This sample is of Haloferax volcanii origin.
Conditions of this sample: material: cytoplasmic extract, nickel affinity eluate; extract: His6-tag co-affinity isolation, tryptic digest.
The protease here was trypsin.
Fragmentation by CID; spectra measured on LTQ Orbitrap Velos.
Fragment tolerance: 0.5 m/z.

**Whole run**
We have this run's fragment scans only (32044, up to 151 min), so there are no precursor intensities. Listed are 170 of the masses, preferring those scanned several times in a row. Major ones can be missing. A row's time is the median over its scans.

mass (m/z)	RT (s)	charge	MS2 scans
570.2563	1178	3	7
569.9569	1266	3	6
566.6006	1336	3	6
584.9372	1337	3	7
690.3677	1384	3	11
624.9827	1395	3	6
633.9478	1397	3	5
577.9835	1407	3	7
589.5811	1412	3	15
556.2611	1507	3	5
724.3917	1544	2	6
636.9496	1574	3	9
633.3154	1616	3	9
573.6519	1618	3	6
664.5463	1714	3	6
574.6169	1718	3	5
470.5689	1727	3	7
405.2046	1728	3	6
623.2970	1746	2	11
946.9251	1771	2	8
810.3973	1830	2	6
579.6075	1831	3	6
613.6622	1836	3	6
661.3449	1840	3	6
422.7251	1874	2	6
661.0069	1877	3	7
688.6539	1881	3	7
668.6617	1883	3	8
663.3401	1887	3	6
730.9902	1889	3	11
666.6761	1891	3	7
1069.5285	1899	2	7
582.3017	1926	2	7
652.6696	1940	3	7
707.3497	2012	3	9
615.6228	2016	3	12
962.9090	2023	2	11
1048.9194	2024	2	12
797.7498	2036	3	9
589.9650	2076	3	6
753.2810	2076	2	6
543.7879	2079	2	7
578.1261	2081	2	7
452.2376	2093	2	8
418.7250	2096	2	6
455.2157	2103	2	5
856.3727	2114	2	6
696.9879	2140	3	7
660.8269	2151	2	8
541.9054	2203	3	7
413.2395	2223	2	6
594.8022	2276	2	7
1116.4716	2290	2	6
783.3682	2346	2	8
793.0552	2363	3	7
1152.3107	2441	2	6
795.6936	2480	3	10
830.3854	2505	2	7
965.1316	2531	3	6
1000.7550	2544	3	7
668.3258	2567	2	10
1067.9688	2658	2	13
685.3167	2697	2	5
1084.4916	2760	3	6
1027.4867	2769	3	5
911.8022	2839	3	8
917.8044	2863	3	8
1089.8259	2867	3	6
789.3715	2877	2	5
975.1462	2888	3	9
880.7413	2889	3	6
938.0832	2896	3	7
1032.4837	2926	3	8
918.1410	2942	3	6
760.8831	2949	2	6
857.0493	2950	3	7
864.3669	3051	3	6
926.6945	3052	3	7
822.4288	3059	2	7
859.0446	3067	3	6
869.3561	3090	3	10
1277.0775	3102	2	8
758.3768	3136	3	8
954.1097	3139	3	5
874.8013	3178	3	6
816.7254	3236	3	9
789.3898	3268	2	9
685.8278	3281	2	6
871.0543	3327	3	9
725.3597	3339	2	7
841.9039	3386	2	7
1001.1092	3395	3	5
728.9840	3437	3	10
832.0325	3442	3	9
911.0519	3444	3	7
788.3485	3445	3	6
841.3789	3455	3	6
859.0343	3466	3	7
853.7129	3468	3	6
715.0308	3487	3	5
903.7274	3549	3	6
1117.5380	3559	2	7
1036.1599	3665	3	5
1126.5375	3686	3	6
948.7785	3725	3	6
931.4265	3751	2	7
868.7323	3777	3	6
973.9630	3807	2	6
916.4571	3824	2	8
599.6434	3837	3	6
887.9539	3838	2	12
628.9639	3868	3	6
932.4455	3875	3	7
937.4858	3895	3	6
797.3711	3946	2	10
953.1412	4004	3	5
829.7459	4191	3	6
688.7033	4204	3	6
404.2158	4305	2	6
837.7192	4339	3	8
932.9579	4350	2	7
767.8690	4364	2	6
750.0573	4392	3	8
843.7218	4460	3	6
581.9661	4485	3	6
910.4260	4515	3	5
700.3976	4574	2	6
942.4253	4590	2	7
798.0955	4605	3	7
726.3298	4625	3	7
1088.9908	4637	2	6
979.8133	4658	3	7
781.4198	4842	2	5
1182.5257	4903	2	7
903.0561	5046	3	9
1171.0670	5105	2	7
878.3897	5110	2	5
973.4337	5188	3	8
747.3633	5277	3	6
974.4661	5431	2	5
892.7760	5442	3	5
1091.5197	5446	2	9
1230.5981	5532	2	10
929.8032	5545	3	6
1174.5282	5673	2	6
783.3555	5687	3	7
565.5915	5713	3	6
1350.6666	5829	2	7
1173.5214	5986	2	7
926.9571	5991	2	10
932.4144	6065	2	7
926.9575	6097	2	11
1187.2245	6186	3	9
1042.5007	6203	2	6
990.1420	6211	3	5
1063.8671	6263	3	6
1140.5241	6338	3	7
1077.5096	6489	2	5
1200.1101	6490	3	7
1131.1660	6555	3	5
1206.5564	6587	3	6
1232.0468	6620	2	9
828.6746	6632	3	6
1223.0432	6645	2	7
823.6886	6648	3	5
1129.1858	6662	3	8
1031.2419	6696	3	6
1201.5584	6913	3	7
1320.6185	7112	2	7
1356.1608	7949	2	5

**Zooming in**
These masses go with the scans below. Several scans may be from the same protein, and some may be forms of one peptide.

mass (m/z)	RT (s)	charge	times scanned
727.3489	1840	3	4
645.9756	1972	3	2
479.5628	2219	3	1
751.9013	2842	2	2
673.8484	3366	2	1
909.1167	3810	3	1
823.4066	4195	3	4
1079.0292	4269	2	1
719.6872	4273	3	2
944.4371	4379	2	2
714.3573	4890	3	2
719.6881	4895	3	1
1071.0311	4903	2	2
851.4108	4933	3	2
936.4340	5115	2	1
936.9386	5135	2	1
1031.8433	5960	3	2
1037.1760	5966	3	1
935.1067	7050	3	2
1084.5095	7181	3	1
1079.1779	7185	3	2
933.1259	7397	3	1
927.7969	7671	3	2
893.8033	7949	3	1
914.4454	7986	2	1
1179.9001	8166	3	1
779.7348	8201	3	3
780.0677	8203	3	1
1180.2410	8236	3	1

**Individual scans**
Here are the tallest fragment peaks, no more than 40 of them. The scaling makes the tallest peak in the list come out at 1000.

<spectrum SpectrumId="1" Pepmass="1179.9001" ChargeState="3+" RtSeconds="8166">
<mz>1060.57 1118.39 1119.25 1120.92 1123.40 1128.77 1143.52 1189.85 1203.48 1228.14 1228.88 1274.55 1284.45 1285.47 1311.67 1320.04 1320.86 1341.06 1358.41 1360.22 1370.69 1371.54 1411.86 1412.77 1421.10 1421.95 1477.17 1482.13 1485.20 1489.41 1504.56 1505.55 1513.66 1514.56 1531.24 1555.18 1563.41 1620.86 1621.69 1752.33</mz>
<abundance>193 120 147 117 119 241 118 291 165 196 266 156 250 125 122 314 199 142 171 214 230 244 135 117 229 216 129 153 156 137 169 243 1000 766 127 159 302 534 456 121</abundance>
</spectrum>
Best match: NAIDVGQTTALDTLDELDKISSNLQNTVM(ox)DMR
Confidence: 15%
Not ruled out: NAIDVGQTTALDTLDELDKISSNLQNTVMDM(ox)R - 15%
The peaks do not settle the modification site.
Source protein: Chemotaxis protein CheA (JK351_00575, A0A8T5C7R0), if the peptide is right
Ion assignments for the leading candidate: 1123.40: y9, 1284.45: y22^2+, 1320.04: y23^2+, 1421.10: y25^2+, 1513.66: y27^2+, 1118.39: y30^3+, 1411.86: y25-H2O^2+ or y12

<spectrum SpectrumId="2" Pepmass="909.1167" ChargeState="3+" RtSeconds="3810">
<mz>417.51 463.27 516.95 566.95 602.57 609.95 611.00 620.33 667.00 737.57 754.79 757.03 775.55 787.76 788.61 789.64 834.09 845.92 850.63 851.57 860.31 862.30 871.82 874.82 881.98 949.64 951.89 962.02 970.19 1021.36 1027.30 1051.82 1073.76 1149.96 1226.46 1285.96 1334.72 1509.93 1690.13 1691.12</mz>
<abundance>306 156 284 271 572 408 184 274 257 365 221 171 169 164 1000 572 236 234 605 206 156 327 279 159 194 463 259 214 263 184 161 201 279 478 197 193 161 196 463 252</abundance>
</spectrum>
Best match: RQHDTVIVTVEDDGSGIDADAVREK
Confidence: 90%
Not ruled out: none
Source protein: Chemotaxis protein CheA (JK351_00575, A0A8T5C7R0)
Ion assignments: 602.57: y5, 788.61: y7, 1073.76: y10, 667.00: y13^2+, 737.57: b6, 850.63: b7, 949.64: b8, 1149.96: b10, 789.64: y7 13C, 851.57: b7 13C

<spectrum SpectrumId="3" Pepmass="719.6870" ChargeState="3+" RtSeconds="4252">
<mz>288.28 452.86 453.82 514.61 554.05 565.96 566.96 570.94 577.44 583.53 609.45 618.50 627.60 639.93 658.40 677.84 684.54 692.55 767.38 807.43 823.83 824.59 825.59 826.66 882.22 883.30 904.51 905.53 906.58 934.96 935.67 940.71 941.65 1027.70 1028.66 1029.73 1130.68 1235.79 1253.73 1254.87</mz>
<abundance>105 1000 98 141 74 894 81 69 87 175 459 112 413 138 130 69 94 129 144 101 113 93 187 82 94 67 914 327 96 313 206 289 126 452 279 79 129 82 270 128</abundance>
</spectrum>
Best match: LREALEIDSPEPDDGM(ox)VVR
Confidence: 90%
Not ruled out: none
Source protein: Chemotaxis protein CheA (JK351_00575, A0A8T5C7R0)
Ion assignments: 577.44: y5, 692.55: y6, 807.43: y7, 904.51: y8, 452.86: y8^2+, 1130.68: y10, 565.96: y10^2+, 609.45: y11^2+, 583.53: b5, 825.59: b7, 940.71: b8, 1027.70: b9, 514.61: b9^2+, 1253.73: b11, 627.60: b11^2+, 935.67: y17-H2O^2+, 554.05: b10-H2O^2+, 1235.79: b11-H2O, 618.50: b11-H2O^2+, 684.54: a6, 826.66: b7 13C, 905.53: y8 13C, 941.65: b8 13C, 1028.66: b9 13C, 1254.87: b11 13C

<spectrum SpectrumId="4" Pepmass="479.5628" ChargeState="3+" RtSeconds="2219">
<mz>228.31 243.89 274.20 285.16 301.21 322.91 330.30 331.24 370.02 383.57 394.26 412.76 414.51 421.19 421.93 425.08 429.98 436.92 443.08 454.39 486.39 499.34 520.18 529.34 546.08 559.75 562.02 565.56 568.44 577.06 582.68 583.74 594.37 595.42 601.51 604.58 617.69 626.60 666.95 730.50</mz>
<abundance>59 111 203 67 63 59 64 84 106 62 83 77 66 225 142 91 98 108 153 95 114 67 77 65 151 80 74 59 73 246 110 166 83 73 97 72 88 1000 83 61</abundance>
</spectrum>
Best match: NAVDHGIEDPDVR
Confidence: 99%
Not ruled out: none
Source protein: Chemotaxis protein CheA (JK351_00575, A0A8T5C7R0)
Ion assignments: 274.20: y2, 486.39: y4, 243.89: y4^2+, 601.51: y5, 301.21: y5^2+, 730.50: y6, 577.06: y10^2+, 626.60: y11^2+, 285.16: b3, 594.37: b6, 582.68: b11^2+

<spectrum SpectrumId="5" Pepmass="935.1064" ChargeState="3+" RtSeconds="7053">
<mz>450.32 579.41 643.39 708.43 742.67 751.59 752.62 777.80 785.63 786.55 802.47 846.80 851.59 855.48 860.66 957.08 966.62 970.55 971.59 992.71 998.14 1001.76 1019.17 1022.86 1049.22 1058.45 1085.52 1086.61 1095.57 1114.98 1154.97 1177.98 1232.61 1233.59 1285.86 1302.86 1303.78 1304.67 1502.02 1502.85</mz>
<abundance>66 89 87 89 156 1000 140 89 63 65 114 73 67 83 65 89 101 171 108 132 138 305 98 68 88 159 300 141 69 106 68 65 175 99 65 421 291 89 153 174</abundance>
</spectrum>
Best match: AKVFENLPNTGMPTAFDDFEEFQR
Confidence: 99%
Not ruled out: none
Source protein: Glutamate--cysteine ligase (gshA, D4GZN2)
Ion assignments: 450.32: y3, 579.41: y4, 708.43: y5, 855.48: y6, 970.55: y7, 1085.52: y8, 1232.61: y9, 1502.02: y12, 751.59: y12^2+, 1001.76: y17^2+, 1058.45: y18^2+, 802.47: b7, 786.55: b15^2+, 1177.98: b21^2+, 992.71: y17-H2O^2+, 785.63: b7-NH3, 777.80: b15-H2O^2+, 1114.98: y19^2+ or b10, 1302.86: y22^2+ or b12, 971.59: y7 13C, 1086.61: y8 13C, 1233.59: y9 13C, 1502.85: y12 13C

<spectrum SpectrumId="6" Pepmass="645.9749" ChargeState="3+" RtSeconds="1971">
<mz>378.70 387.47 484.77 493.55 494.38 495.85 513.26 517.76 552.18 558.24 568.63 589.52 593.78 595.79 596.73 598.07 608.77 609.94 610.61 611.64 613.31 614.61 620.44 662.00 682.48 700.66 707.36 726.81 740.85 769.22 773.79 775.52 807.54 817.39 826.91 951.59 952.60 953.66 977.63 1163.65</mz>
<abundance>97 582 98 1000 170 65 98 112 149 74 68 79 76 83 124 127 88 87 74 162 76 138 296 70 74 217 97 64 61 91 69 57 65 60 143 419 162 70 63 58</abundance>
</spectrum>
Best match: NAVDHGIEDPDVREANGK
Confidence: 90%
Not ruled out: none
Source protein: Chemotaxis protein CheA (JK351_00575, A0A8T5C7R0)
Ion assignments: 387.47: y7^2+, 493.55: y9^2+, 769.22: y14^2+, 707.36: b7, 817.39: y15-H2O^2+, 700.66: y13^2+ or b13-H2O^2+

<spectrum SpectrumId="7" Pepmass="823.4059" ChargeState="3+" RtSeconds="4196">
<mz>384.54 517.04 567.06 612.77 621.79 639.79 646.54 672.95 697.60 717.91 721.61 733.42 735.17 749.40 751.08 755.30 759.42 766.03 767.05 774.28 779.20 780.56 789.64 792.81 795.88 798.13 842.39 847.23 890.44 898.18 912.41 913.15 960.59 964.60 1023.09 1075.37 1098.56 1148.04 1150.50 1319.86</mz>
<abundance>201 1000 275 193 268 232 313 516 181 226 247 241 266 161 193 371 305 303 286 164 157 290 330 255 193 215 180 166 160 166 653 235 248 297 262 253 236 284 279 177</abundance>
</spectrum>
Best match: RQHDTVIVTVEDDGSGIDADAVR
Confidence: 90%
Not ruled out: none
Source protein: Chemotaxis protein CheA (JK351_00575, A0A8T5C7R0)
Ion assignments: 646.54: y6, 759.42: y7, 960.59: y10, 1075.37: y11, 1319.86: y13, 639.79: b11^2+, 697.60: b12^2+, 755.30: b13^2+, 912.41: b17^2+

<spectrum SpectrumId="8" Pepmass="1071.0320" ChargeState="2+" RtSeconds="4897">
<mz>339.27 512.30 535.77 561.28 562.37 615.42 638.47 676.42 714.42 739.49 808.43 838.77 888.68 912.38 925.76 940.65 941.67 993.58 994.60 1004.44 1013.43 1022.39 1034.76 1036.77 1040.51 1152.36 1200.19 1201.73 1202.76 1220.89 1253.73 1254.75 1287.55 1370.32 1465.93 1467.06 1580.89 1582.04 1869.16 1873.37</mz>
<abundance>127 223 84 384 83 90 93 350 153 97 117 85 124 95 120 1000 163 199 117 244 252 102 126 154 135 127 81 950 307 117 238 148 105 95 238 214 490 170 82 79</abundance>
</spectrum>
Compared with scan 3, this peptide measures about 15.99 Da lighter. Recurring here: that scan's b8 and b11. Shifted by that mass: scan 3's y5 to 561.28, y6 to 676.42, y8 to 888.68.
Best match: LREALEIDSPEPDDGMVVR
Confidence: 90%
Not ruled out: none
Source protein: Chemotaxis protein CheA (JK351_00575, A0A8T5C7R0)
Ion assignments: 561.28: y5, 676.42: y6, 888.68: y8, 1201.73: y11, 940.65: b8, 1253.73: b11, 1465.93: b13, 1580.89: b14, 808.43: b7-NH3, 562.37: y5 13C, 941.67: b8 13C, 1202.76: y11 13C, 1254.75: b11 13C, 1467.06: b13 13C, 1582.04: b14 13C

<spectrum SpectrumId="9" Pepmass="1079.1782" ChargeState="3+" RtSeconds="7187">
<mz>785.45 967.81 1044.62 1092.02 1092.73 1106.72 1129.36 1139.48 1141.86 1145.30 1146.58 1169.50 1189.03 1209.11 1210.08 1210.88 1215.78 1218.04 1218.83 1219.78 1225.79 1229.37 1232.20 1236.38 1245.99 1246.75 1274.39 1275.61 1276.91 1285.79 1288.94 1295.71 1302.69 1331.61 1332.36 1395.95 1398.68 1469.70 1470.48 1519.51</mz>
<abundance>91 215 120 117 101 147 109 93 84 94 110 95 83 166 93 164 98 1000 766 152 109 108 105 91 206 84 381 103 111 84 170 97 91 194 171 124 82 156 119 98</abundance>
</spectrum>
Compared with scan 5, the neutral mass is about 432.22 Da heavier. Moved by the same mass, divided by the ion's charge: scan 5's y12^2+ to 967.81 (y15^2+ here), y17^2+ to 1218.04 (y20^2+ here), y18^2+ to 1274.39 (y21^2+ here).
Best match: AKVFENLPNTGMPTAFDDFEEFQRFER
Confidence: 60%
Not ruled out: none
Source protein: Glutamate--cysteine ligase (gshA, D4GZN2), if the peptide is right
Ion assignments: 967.81: y15^2+, 1218.04: y20^2+, 1274.39: y21^2+, 1395.95: y23^2+, 1302.69: b12, 785.45: b7-NH3

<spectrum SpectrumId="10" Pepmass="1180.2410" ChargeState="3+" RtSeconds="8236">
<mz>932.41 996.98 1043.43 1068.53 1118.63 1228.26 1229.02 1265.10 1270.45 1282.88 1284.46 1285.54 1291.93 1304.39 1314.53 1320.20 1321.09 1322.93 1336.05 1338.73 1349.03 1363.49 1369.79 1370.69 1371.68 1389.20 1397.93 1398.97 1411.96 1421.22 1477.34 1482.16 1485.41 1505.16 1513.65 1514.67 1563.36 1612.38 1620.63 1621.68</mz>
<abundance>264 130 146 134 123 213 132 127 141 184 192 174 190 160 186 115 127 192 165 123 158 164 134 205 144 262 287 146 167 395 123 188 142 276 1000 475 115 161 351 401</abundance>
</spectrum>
Best match: unidentified

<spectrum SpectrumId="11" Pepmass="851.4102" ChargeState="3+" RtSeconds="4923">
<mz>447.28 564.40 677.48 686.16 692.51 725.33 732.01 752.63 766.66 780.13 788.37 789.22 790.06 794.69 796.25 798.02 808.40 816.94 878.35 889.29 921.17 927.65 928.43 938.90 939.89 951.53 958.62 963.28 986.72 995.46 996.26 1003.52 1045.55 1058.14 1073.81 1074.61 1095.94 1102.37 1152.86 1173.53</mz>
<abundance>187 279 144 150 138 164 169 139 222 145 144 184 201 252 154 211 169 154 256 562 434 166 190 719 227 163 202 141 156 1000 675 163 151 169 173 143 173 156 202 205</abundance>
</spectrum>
Compared with scan 2, the neutral mass is about 173.12 Da lighter. Shared peaks include that scan's y7 and y10. Moved by the same mass: that scan's b6 to 564.40 (b5 here), b7 to 677.48 (b6 here).
Best match: (pyro)-QHDTVIVTVEDDGSGIDADAVREK
Confidence: 90%
Not ruled out: none
Source protein: Chemotaxis protein CheA (JK351_00575, A0A8T5C7R0)
Ion assignments: 788.37: y7, 1073.81: y10, 789.22: y15^2+, 889.29: y17^2+, 938.90: y18^2+, 995.46: y19^2+, 1152.86: y22^2+, 564.40: b5, 677.48: b6, 1074.61: y10 13C

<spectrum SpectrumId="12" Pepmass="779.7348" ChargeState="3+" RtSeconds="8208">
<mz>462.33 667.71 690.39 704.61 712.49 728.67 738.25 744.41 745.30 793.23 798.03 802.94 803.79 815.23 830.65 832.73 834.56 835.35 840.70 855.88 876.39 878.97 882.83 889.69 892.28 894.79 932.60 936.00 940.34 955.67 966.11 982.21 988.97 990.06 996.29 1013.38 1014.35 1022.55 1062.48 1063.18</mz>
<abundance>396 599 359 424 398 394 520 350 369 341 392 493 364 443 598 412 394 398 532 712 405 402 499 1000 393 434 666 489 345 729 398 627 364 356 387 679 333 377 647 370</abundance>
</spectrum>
Best match: VDVDQLDELHELVEQLVTSR
Confidence: 90%
Not ruled out: none
Source protein: Chemotaxis protein CheA (JK351_00575, A0A8T5C7R0)
Ion assignments: 462.33: y4, 712.49: y12^2+, 834.56: y14^2+, 1062.48: y18^2+

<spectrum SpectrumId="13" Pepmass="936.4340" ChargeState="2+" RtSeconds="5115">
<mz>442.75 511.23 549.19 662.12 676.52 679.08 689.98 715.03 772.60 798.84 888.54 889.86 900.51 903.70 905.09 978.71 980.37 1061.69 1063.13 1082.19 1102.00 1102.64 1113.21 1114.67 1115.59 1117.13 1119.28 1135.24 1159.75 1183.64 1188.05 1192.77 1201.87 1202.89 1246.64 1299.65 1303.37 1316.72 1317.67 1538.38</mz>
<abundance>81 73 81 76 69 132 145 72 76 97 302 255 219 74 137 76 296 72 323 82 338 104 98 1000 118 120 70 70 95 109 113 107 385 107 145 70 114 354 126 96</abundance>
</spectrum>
Against scan 8, the neutral mass is about 269.20 Da lighter. Shared peaks include that scan's y6, y8 and y11.
Best match: EALEIDSPEPDDGMVVR
Confidence: 90%
Not ruled out: none
Source protein: Chemotaxis protein CheA (JK351_00575, A0A8T5C7R0)
Ion assignments: 676.52: y6, 888.54: y8, 1114.67: y10, 1201.87: y11, 1316.72: y12, 1183.64: y11-H2O, 1299.65: y12-NH3, 1115.59: y10 13C, 1202.89: y11 13C, 1317.67: y12 13C

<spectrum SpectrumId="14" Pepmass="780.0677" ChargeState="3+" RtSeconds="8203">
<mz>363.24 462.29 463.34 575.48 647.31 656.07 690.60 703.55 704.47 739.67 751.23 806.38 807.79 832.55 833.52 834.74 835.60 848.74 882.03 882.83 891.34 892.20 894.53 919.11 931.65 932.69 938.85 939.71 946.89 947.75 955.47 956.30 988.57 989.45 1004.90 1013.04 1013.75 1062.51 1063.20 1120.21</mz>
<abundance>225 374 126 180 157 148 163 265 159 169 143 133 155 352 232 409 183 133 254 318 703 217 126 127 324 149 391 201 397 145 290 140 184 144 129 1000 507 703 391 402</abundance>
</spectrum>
Best match: VDVDQLDELHELVEQ(deam)LVTSR
Confidence: 50%
Not ruled out: VDVDQ(deam)LDELHELVEQLVTSR - 30%
The peaks do not settle the modification site.
Source protein: Chemotaxis protein CheA (JK351_00575, A0A8T5C7R0), if the peptide is right
Ion assignments for the leading candidate: 363.24: y3, 462.29: y4, 575.48: y5, 834.74: y14^2+, 891.34: y15^2+, 955.47: y16^2+, 1013.04: y17^2+, 1062.51: y18^2+, 1120.21: y19^2+, 882.83: b15^2+, 938.85: b16^2+, 988.57: b17^2+, 463.34: y4 13C

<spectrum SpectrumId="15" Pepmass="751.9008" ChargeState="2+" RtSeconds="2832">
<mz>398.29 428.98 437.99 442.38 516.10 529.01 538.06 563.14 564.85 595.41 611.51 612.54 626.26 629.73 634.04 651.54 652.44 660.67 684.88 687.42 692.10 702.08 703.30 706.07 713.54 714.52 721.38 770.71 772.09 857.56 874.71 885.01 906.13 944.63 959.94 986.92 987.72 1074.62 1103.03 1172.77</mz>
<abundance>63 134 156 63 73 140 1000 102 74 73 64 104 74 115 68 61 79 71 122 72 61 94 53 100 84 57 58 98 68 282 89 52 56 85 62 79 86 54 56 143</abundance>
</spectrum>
Best match: SLLDAESGTAVQRR
Confidence: 90%
Not ruled out: none
Source protein: Glutamate--cysteine ligase (gshA, D4GZN2)
Ion assignments: 437.99: y8^2+, 1074.62: y10, 538.06: y10^2+, 1172.77: b12, 442.38: y3-NH3, 713.54: y6-NH3, 770.71: y7-NH3, 428.98: y8-H2O^2+, 529.01: y10-H2O^2+, 612.54: y5-NH3 or b6-NH3, 629.73: y5 or b6, 857.56: y8-NH3 or b9-NH3, 874.71: y8 or b9

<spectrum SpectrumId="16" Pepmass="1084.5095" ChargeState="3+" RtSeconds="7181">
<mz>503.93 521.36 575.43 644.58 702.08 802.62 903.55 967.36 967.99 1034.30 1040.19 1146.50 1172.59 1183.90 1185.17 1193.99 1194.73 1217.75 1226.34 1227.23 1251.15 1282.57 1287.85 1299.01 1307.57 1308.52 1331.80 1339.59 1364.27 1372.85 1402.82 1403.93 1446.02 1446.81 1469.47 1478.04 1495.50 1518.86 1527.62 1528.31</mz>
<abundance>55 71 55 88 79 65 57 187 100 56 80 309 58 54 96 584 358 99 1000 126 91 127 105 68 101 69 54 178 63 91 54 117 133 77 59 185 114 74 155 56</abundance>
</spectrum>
Best match: AKVFENLPNTGM(ox)PTAFDDFEEFQRFER
Confidence: 90%
Not ruled out: none
Source protein: Glutamate--cysteine ligase (gshA, D4GZN2)
Ion assignments: 1287.85: y9, 644.58: y9^2+, 1402.82: y10, 702.08: y10^2+, 967.36: y15^2+, 1282.57: y21^2+, 1339.59: y22^2+, 1403.93: y23^2+, 575.43: b5, 802.62: b7

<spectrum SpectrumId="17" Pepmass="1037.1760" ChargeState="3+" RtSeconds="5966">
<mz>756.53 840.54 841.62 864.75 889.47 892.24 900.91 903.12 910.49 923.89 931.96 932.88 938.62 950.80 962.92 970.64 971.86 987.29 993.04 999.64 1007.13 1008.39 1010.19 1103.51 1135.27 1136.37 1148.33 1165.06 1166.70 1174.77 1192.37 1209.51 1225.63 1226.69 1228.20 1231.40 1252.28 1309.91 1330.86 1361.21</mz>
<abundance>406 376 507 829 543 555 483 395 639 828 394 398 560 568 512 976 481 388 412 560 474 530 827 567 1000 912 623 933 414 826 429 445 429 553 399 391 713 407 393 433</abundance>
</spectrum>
Best match: SLVQQHQLVYDALGDHM(ox)TTDIHAMELK
Confidence: 30%
Not ruled out: SLVQQHQLVYDALGDHMTTDIHAM(ox)ELK - 25%
The peaks do not settle the modification site.
Source protein: BolA family transcriptional regulator (FQA18_07150, A0A558GC38), if the peptide is right
Ion assignments for the leading candidate: 841.62: y7, 864.75: y15^2+, 1209.51: y21^2+, 903.12: b16^2+, 1135.27: b20^2+, 1361.21: b24^2+

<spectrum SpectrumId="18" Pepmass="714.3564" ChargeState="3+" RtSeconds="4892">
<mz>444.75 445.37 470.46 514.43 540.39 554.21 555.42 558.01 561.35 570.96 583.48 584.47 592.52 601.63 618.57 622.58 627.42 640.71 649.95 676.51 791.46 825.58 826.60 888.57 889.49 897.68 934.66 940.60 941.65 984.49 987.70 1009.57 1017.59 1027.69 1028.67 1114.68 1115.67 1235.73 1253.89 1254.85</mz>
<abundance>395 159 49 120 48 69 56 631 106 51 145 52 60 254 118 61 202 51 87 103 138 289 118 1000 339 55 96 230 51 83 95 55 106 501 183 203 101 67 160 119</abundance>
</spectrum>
Same neutral mass as scan 8, in a different charge state and at about the same time. Shared peaks include scan 8's b8, b11, y5 and y8.
Best match: LREALEIDSPEPDDGMVVR
Confidence: 99%
Not ruled out: none
Source protein: Chemotaxis protein CheA (JK351_00575, A0A8T5C7R0)
Ion assignments: 561.35: y5, 791.46: y7, 888.57: y8, 444.75: y8^2+, 1017.59: y9, 1114.68: y10, 558.01: y10^2+, 601.63: y11^2+, 470.46: b4, 583.48: b5, 825.58: b7, 940.60: b8, 1027.69: b9, 514.43: b9^2+, 1253.89: b11, 627.42: b11^2+, 934.66: b17^2+, 592.52: y11-H2O^2+, 649.95: y12-H2O^2+, 1009.57: b9-H2O, 1235.73: b11-H2O, 618.57: b11-H2O^2+, 584.47: b5 13C, 826.60: b7 13C, 889.49: y8 13C, 941.65: b8 13C, 1028.67: b9 13C, 1115.67: y10 13C, 1254.85: b11 13C

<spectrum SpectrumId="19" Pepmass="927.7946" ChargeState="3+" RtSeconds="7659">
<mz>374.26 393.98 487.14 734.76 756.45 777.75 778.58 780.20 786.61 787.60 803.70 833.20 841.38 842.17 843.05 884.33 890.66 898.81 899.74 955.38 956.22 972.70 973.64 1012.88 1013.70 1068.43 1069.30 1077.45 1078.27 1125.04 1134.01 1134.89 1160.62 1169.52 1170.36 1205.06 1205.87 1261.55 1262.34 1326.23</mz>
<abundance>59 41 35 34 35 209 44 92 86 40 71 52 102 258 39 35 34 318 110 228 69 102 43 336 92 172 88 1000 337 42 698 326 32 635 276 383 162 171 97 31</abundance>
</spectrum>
Best match: MELAAIEDLIESHIEDADATVSRPR
Confidence: 99%
Not ruled out: none
Source protein: BolA family transcriptional regulator (FQA18_07150, A0A558GC38)
Ion assignments: 786.61: y7, 393.98: y7^2+, 972.70: y9, 777.75: y14^2+, 842.17: y15^2+, 898.81: y16^2+, 1012.88: y18^2+, 1077.45: y19^2+, 1169.52: y21^2+, 780.20: y21^3+, 1205.06: y22^2+, 803.70: y22^3+, 1261.55: y23^2+, 841.38: y23^3+, 374.26: b3, 955.38: y17^2+ or y9-NH3, 1068.43: y19-H2O^2+ or y19-NH3^2+, 1134.01: b21^2+ or y20^2+, 787.60: y7 13C, 973.64: y9 13C

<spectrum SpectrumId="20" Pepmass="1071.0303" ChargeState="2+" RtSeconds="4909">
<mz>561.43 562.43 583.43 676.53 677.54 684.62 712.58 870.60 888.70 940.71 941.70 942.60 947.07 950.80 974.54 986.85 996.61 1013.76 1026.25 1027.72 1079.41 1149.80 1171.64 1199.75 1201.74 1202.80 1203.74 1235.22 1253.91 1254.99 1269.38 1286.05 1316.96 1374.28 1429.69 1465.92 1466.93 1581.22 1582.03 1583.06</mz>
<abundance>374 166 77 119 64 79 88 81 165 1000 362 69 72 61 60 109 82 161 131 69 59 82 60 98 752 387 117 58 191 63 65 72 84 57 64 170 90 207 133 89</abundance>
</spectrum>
Same neutral mass as scan 18, at another charge and at about the same time. The peaks in common include scan 18's b5, b8, b9, b11, y5 and y8.
Best match: LREALEIDSPEPDDGMVVR
Confidence: 99%
Not ruled out: none
Source protein: Chemotaxis protein CheA (JK351_00575, A0A8T5C7R0)
Ion assignments: 561.43: y5, 676.53: y6, 888.70: y8, 1201.74: y11, 1316.96: y12, 583.43: b5, 712.58: b6, 940.71: b8, 1027.72: b9, 1253.91: b11, 1465.92: b13, 870.60: y8-H2O, 684.62: a6, 562.43: y5 13C, 677.54: y6 13C, 941.70: b8 13C, 1202.80: y11 13C, 1254.99: b11 13C, 1466.93: b13 13C

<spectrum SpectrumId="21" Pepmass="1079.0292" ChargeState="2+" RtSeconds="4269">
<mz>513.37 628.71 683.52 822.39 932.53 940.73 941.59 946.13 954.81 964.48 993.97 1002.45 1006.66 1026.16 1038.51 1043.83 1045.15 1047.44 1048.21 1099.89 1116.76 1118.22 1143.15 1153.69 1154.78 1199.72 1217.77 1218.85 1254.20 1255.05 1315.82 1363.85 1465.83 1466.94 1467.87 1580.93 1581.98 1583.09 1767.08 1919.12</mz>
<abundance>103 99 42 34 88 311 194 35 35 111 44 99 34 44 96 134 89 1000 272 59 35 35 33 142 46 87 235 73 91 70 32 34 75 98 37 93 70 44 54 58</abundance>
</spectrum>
Against scan 8, the neutral mass is about 15.99 Da heavier. Shared peaks include scan 8's b8, b13 and b14. Moved by the same mass: that scan's y11 to 1217.77.
Best match: LREALEIDSPEPDDGM(ox)VVR
Confidence: 60%
Not ruled out: none
Source protein: Chemotaxis protein CheA (JK351_00575, A0A8T5C7R0), if the peptide is right
Ion assignments: 1217.77: y11, 940.73: b8, 1465.83: b13, 1580.93: b14, 1199.72: y11-H2O, 1315.82: y12-NH3, 1767.08: b16-H2O, 941.59: b8 13C, 1218.85: y11 13C, 1581.98: b14 13C

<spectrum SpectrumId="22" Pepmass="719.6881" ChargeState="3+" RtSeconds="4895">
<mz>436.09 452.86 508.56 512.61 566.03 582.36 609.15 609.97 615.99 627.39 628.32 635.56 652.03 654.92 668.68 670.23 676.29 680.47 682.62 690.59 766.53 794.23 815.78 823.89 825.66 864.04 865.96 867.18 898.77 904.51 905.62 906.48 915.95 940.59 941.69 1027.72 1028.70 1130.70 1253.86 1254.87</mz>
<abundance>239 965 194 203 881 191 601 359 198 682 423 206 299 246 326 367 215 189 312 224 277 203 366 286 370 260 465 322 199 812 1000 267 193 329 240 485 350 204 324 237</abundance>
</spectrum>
Same precursor as scan 3, but 11 min later. Recurring here: that scan's b8, b9, b11, b11^2+, y8, y8^2+, y10 and y10^2+.
Best match: LREALEIDSPEPDDGM(ox)VVR
Confidence: 90%
Not ruled out: none
Source protein: Chemotaxis protein CheA (JK351_00575, A0A8T5C7R0)
Ion assignments: 904.51: y8, 452.86: y8^2+, 1130.70: y10, 566.03: y10^2+, 825.66: b7, 940.59: b8, 1027.72: b9, 1253.86: b11, 627.39: b11^2+, 508.56: y9-H2O^2+, 676.29: b12^2+ or y18-H2O^3+, 941.69: b8 13C, 1028.70: b9 13C, 1254.87: b11 13C

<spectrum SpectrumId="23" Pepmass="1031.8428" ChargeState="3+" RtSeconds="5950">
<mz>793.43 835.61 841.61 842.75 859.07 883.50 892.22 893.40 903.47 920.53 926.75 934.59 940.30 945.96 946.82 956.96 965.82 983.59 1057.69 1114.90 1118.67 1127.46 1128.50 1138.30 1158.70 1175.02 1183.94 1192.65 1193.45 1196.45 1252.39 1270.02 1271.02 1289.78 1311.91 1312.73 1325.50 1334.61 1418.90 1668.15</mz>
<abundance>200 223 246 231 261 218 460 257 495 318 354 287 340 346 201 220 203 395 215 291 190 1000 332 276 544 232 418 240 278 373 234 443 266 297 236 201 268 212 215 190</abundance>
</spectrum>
Best match: SLVQQHQLVYDALGDHMTTDIHAMELK
Confidence: 90%
Not ruled out: none
Source protein: BolA family transcriptional regulator (FQA18_07150, A0A558GC38)
Ion assignments: 841.61: y7, 1057.69: y9, 1158.70: y10, 1289.78: y11, 892.22: y16^2+, 1270.02: y22^2+, 934.59: b8, 1311.91: b11, 1127.46: b20^2+, 1183.94: b21^2+, 1252.39: b22^2+, 859.07: b23^3+, 983.59: b26^3+, 1312.73: b11 13C

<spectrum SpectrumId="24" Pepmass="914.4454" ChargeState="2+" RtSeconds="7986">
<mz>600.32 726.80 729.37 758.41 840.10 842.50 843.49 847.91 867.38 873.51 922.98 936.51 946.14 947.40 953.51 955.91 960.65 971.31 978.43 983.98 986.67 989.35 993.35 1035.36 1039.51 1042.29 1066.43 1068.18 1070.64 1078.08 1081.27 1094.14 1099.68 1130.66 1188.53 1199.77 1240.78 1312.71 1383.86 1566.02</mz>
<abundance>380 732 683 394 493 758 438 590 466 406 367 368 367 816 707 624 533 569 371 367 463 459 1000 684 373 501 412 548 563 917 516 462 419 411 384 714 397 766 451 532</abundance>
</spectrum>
Best match: MELAAIEDLIESHIED
Confidence: 90%
Not ruled out: none
Source protein: BolA family transcriptional regulator (FQA18_07150, A0A558GC38)
Ion assignments: 600.32: y5, 729.37: y6, 842.50: y7, 955.91: y8, 1070.64: y9, 1199.77: y10, 1312.71: y11, 1383.86: y12, 758.41: b7, 873.51: b8, 986.67: b9, 1099.68: b10, 1566.02: b14, 843.49: y7 13C

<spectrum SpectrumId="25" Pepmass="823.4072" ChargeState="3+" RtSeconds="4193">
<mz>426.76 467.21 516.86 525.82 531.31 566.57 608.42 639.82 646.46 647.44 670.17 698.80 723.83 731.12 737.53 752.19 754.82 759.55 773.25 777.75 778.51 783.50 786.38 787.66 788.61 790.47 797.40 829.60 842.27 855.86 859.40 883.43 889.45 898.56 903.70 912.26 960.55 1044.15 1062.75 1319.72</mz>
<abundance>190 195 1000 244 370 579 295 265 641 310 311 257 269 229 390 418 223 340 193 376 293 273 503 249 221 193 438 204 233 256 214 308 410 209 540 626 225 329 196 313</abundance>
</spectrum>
Same precursor as scan 7 and at about the same time. Shared peaks include scan 7's b11^2+, b13^2+, b17^2+, y6, y7, y10 and y13.
Best match: RQHDTVIVTVEDDGSGIDADAVR
Confidence: 90%
Not ruled out: none
Source protein: Chemotaxis protein CheA (JK351_00575, A0A8T5C7R0)
Ion assignments: 531.31: y5, 646.46: y6, 759.55: y7, 903.70: y9, 960.55: y10, 1319.72: y13, 737.53: b6, 525.82: b9^2+, 639.82: b11^2+, 754.82: b13^2+, 783.50: b14^2+, 855.86: b16^2+, 912.26: b17^2+, 608.42: b17^3+, 1062.75: b20^2+, 647.44: y6 13C

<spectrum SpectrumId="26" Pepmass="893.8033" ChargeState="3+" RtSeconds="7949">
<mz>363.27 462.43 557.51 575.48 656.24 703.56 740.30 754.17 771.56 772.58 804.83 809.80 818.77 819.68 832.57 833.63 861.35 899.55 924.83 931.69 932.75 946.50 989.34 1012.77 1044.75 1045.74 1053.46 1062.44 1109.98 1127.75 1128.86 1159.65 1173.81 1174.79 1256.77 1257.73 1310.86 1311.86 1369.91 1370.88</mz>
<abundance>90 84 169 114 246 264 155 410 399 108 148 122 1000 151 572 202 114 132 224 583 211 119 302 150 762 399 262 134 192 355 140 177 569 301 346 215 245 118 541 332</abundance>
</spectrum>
Best match: SVRVDVDQLDELHELVEQLVTSR
Confidence: 99%
Not ruled out: none
Source protein: Chemotaxis protein CheA (JK351_00575, A0A8T5C7R0)
Ion assignments: 363.27: y3, 462.43: y4, 575.48: y5, 703.56: y6, 832.57: y7, 931.69: y8, 1044.75: y9, 1173.81: y10, 1310.86: y11, 656.24: y11^2+, 1062.44: y18^2+, 771.56: b7, 899.55: b8, 1127.75: b10, 1256.77: b11, 1369.91: b12, 754.17: b13^2+, 818.77: b14^2+, 924.83: b16^2+, 989.34: b17^2+, 1109.98: b19^2+, 740.30: b19^3+, 557.51: b5 or y5-H2O, 1012.77: y17^2+ or b9, 1053.46: b18^2+ or y18-H2O^2+, 772.58: b7 13C, 833.63: y7 13C, 932.75: y8 13C, 1045.74: y9 13C, 1128.86: b10 13C, 1174.79: y10 13C, 1257.73: b11 13C, 1311.86: y11 13C, 1370.88: b12 13C

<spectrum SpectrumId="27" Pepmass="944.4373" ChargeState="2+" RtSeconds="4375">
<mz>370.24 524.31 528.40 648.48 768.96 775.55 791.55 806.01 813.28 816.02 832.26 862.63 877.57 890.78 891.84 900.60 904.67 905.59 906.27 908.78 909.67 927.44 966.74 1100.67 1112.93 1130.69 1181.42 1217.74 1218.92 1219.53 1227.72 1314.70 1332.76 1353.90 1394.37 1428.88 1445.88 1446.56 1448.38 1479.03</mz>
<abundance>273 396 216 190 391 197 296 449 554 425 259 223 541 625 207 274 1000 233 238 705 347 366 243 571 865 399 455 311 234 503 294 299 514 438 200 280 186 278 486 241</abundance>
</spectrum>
Relative to scan 13, this peptide measures about 16.01 Da heavier. Moved by the same mass: that scan's y8 to 904.67, y10 to 1130.69, y11 to 1217.74, y12 to 1332.76.
Best match: EALEIDSPEPDDGM(ox)VVR
Confidence: 90%
Not ruled out: none
Source protein: Chemotaxis protein CheA (JK351_00575, A0A8T5C7R0)
Ion assignments: 904.67: y8, 1130.69: y10, 1217.74: y11, 1332.76: y12, 1445.88: y13, 1314.70: y12-H2O, 1428.88: y13-NH3, 966.74: b9-H2O, 528.40: a5, 905.59: y8 13C, 1218.92: y11 13C

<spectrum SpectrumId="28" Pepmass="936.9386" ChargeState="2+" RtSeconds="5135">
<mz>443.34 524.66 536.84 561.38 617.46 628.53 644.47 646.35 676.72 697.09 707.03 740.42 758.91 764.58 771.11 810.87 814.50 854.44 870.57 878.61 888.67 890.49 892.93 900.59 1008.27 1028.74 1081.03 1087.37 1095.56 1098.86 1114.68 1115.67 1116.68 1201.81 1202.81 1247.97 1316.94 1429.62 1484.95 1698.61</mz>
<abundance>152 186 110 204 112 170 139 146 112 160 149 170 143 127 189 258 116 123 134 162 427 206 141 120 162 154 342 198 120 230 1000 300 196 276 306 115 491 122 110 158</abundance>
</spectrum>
Best match: EALEIDSPEPDDGMVVR at M+1
Confidence: 99%
Not ruled out: none
Source protein: Chemotaxis protein CheA (JK351_00575, A0A8T5C7R0)
Ion assignments: 561.38: y5, 676.72: y6, 888.67: y8, 1114.68: y10, 1201.81: y11, 1316.94: y12, 1429.62: y13, 443.34: b4, 870.57: y8-H2O, 771.11: y14-H2O^2+, 740.42: b7-H2O, 1115.67: y10 13C

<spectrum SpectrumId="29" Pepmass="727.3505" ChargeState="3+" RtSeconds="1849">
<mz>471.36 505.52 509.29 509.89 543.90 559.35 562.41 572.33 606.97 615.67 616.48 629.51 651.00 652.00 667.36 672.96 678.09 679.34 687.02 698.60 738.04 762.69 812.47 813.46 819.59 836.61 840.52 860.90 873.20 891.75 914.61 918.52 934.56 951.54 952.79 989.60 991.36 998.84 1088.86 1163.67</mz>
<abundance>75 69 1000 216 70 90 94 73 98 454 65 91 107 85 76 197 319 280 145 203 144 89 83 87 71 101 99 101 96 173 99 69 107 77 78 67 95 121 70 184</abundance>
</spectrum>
Best match: NAVDHGIEDPDVREAN(deam)GKSR
Confidence: 65%
Not ruled out: none
Source protein: Chemotaxis protein CheA (JK351_00575, A0A8T5C7R0), if the peptide is right
Ion assignments: 562.41: y5, 762.69: y7, 918.52: y8, 615.67: y11^2+, 672.96: y12^2+, 836.61: b8, 951.54: b9, 1163.67: b11, 819.59: b8-NH3, 934.56: b9-NH3, 509.29: y9^2+ or a5

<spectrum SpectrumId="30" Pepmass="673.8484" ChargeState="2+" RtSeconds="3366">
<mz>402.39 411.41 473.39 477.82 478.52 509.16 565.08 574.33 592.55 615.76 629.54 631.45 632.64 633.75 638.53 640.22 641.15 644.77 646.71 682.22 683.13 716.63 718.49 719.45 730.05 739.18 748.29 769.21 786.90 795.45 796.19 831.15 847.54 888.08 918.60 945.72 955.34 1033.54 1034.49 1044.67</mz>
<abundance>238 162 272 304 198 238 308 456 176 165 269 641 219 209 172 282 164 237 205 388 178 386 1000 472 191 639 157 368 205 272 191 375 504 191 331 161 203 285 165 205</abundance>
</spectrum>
Best match: SLLDAESGTAVQR
Confidence: 99%
Not ruled out: none
Source protein: Glutamate--cysteine ligase (gshA, D4GZN2)
Ion assignments: 402.39: y3, 473.39: y4, 631.45: y6, 718.49: y7, 847.54: y8, 918.60: y9, 1033.54: y10, 629.54: b6, 1044.67: b11, 411.41: b4-H2O, 632.64: y6 13C, 719.45: y7 13C, 1034.49: y10 13C

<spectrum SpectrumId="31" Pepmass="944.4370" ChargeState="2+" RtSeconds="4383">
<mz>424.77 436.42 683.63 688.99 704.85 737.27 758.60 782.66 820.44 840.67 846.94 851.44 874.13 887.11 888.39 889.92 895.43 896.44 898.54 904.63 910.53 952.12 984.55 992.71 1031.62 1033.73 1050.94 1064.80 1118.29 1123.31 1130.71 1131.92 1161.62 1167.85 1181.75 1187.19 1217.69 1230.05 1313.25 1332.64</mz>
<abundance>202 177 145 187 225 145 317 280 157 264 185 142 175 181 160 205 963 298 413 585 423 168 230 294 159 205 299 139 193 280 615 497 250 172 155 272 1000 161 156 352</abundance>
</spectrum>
The same precursor as scan 27 and at about the same time. Shared peaks include scan 27's y8, y10, y11 and y12.
Best match: EALEIDSPEPDDGM(ox)VVR
Confidence: 90%
Not ruled out: none
Source protein: Chemotaxis protein CheA (JK351_00575, A0A8T5C7R0)
Ion assignments: 904.63: y8, 1033.73: y9, 1130.71: y10, 1217.69: y11, 1332.64: y12, 758.60: b7, 984.55: b9

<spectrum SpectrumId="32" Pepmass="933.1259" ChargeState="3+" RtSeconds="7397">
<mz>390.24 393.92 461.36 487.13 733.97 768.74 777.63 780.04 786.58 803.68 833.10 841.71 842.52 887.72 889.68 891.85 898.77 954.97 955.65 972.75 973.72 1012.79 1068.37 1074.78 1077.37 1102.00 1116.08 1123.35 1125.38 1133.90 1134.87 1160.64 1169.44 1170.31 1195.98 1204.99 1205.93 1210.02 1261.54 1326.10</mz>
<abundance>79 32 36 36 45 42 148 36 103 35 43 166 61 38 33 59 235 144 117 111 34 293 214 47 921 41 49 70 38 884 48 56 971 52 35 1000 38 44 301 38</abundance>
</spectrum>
Relative to scan 19, this peptide measures about 15.99 Da heavier. Recurring here: that scan's y16^2+, y18^2+, y19^2+, y21^2+, y21^3+, y22^2+, y22^3+ and y23^2+. Shifted by that mass: scan 19's b3 to 390.24.
Best match: M(ox)ELAAIEDLIESHIEDADATVSRPR
Confidence: 99%
Not ruled out: none
Source protein: BolA family transcriptional regulator (FQA18_07150, A0A558GC38)
Ion assignments: 786.58: y7, 393.92: y7^2+, 972.75: y9, 487.13: y9^2+, 733.97: y13^2+, 777.63: y14^2+, 898.77: y16^2+, 954.97: y17^2+, 1012.79: y18^2+, 1077.37: y19^2+, 1133.90: y20^2+, 1169.44: y21^2+, 780.04: y21^3+, 1204.99: y22^2+, 803.68: y22^3+, 1261.54: y23^2+, 1326.10: y24^2+, 390.24: b3, 461.36: b4, 833.10: y15-H2O^2+, 1068.37: y19-H2O^2+, 973.72: y9 13C

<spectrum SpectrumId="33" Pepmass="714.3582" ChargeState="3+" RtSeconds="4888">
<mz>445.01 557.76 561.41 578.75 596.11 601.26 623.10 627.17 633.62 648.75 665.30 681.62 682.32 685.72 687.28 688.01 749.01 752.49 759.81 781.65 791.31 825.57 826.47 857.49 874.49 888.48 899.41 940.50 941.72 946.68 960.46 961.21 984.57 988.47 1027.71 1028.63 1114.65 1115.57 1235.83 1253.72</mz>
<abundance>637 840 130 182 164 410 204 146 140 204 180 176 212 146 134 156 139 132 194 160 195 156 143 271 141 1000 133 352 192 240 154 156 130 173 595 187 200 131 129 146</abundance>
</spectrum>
Same neutral mass as scan 8, at another charge and at about the same time. The peaks in common include that scan's b8, b11, y5 and y8.
Best match: LREALEIDSPEPDDGMVVR
Confidence: 90%
Not ruled out: none
Source protein: Chemotaxis protein CheA (JK351_00575, A0A8T5C7R0)
Ion assignments: 561.41: y5, 888.48: y8, 445.01: y8^2+, 1114.65: y10, 557.76: y10^2+, 601.26: y11^2+, 825.57: b7, 940.50: b8, 1027.71: b9, 1253.72: b11, 791.31: y7 or b14^2+, 1028.63: b9 13C, 1115.57: y10 13C

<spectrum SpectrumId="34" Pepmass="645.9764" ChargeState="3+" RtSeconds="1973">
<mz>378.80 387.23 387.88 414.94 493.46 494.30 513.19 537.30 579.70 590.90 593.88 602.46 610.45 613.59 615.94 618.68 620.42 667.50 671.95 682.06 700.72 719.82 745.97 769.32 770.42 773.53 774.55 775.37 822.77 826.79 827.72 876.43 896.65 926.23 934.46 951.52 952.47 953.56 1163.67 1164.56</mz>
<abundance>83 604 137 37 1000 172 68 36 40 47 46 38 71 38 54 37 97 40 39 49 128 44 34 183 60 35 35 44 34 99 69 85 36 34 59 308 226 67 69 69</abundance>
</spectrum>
Same precursor as scan 6 and at about the same time. Recurring here: scan 6's y7^2+, y9^2+ and y14^2+.
Best match: NAVDHGIEDPDVREANGK
Confidence: 90%
Not ruled out: none
Source protein: Chemotaxis protein CheA (JK351_00575, A0A8T5C7R0)
Ion assignments: 773.53: y7, 387.23: y7^2+, 493.46: y9^2+, 671.95: y12^2+, 700.72: y13^2+, 769.32: y14^2+, 826.79: y15^2+, 537.30: b5, 951.52: b9, 1163.67: b11, 774.55: b14^2+, 934.46: b9-NH3, 952.47: b9 13C

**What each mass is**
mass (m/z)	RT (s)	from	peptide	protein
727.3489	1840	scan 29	NAVDHGIEDPDVREAN(deam)GKSR (uncertain)	Chemotaxis protein CheA (A0A8T5C7R0), if the peptide is right
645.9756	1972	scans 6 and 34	NAVDHGIEDPDVREANGK	Chemotaxis protein CheA (A0A8T5C7R0)
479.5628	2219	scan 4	NAVDHGIEDPDVR	Chemotaxis protein CheA (A0A8T5C7R0)
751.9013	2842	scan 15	SLLDAESGTAVQRR	gshA
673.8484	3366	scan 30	SLLDAESGTAVQR	gshA
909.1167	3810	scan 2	RQHDTVIVTVEDDGSGIDADAVREK	Chemotaxis protein CheA (A0A8T5C7R0)
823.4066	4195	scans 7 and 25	RQHDTVIVTVEDDGSGIDADAVR	Chemotaxis protein CheA (A0A8T5C7R0)
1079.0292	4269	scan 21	LREALEIDSPEPDDGM(ox)VVR (uncertain)	Chemotaxis protein CheA (A0A8T5C7R0), if the peptide is right
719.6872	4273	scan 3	LREALEIDSPEPDDGM(ox)VVR	Chemotaxis protein CheA (A0A8T5C7R0)
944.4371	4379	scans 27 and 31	EALEIDSPEPDDGM(ox)VVR	Chemotaxis protein CheA (A0A8T5C7R0)
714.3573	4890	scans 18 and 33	LREALEIDSPEPDDGMVVR	Chemotaxis protein CheA (A0A8T5C7R0)
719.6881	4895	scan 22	LREALEIDSPEPDDGM(ox)VVR	Chemotaxis protein CheA (A0A8T5C7R0)
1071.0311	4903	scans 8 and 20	LREALEIDSPEPDDGMVVR	Chemotaxis protein CheA (A0A8T5C7R0)
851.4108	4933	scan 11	(pyro)-QHDTVIVTVEDDGSGIDADAVREK	Chemotaxis protein CheA (A0A8T5C7R0)
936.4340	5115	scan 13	EALEIDSPEPDDGMVVR	Chemotaxis protein CheA (A0A8T5C7R0)
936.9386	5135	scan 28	EALEIDSPEPDDGMVVR at M+1	Chemotaxis protein CheA (A0A8T5C7R0)
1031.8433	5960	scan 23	SLVQQHQLVYDALGDHMTTDIHAMELK	BolA family transcriptional regulator (A0A558GC38)
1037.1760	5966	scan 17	SLVQQHQLVYDALGDHM(ox)TTDIHAMELK (only a guess)	BolA family transcriptional regulator (A0A558GC38), if the peptide is right
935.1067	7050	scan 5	AKVFENLPNTGMPTAFDDFEEFQR	gshA
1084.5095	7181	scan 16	AKVFENLPNTGM(ox)PTAFDDFEEFQRFER	gshA
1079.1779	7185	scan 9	AKVFENLPNTGMPTAFDDFEEFQRFER (uncertain)	gshA, if the peptide is right
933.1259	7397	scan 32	M(ox)ELAAIEDLIESHIEDADATVSRPR	BolA family transcriptional regulator (A0A558GC38)
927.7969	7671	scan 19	MELAAIEDLIESHIEDADATVSRPR	BolA family transcriptional regulator (A0A558GC38)
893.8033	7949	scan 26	SVRVDVDQLDELHELVEQLVTSR	Chemotaxis protein CheA (A0A8T5C7R0)
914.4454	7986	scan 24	MELAAIEDLIESHIED	BolA family transcriptional regulator (A0A558GC38)
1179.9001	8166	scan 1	NAIDVGQTTALDTLDELDKISSNLQNTVM(ox)DMR (only a guess)	Chemotaxis protein CheA (A0A8T5C7R0), if the peptide is right
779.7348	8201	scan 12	VDVDQLDELHELVEQLVTSR	Chemotaxis protein CheA (A0A8T5C7R0)
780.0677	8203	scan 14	VDVDQLDELHELVEQ(deam)LVTSR (only a guess)	Chemotaxis protein CheA (A0A8T5C7R0), if the peptide is right
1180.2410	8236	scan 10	not assigned	-

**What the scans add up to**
- Scans 2, 3, 4, 6, 7, 8, 11, 12, 13, 18, 20, 22, 25, 26, 27, 28, 31, 33 and 34: 9 peptides of Chemotaxis protein CheA (JK351_00575, A0A8T5C7R0). These scans cover residues 358-380, 471-488, 500-524 and 655-673 of its 756 residues. Scans 1, 14, 21 and 29 may belong here too.
- Scans 5, 15, 16 and 30: 4 peptides of Glutamate--cysteine ligase (gshA, D4GZN2). These scans cover residues 184-210 and 328-341 of its 358 residues. Scan 9 may belong here too.
- Scans 19, 23, 24 and 32: 3 peptides of BolA family transcriptional regulator (FQA18_07150, A0A558GC38). These scans cover residues 1-25 and 49-75 of its 87 residues. Scan 17 may belong here too.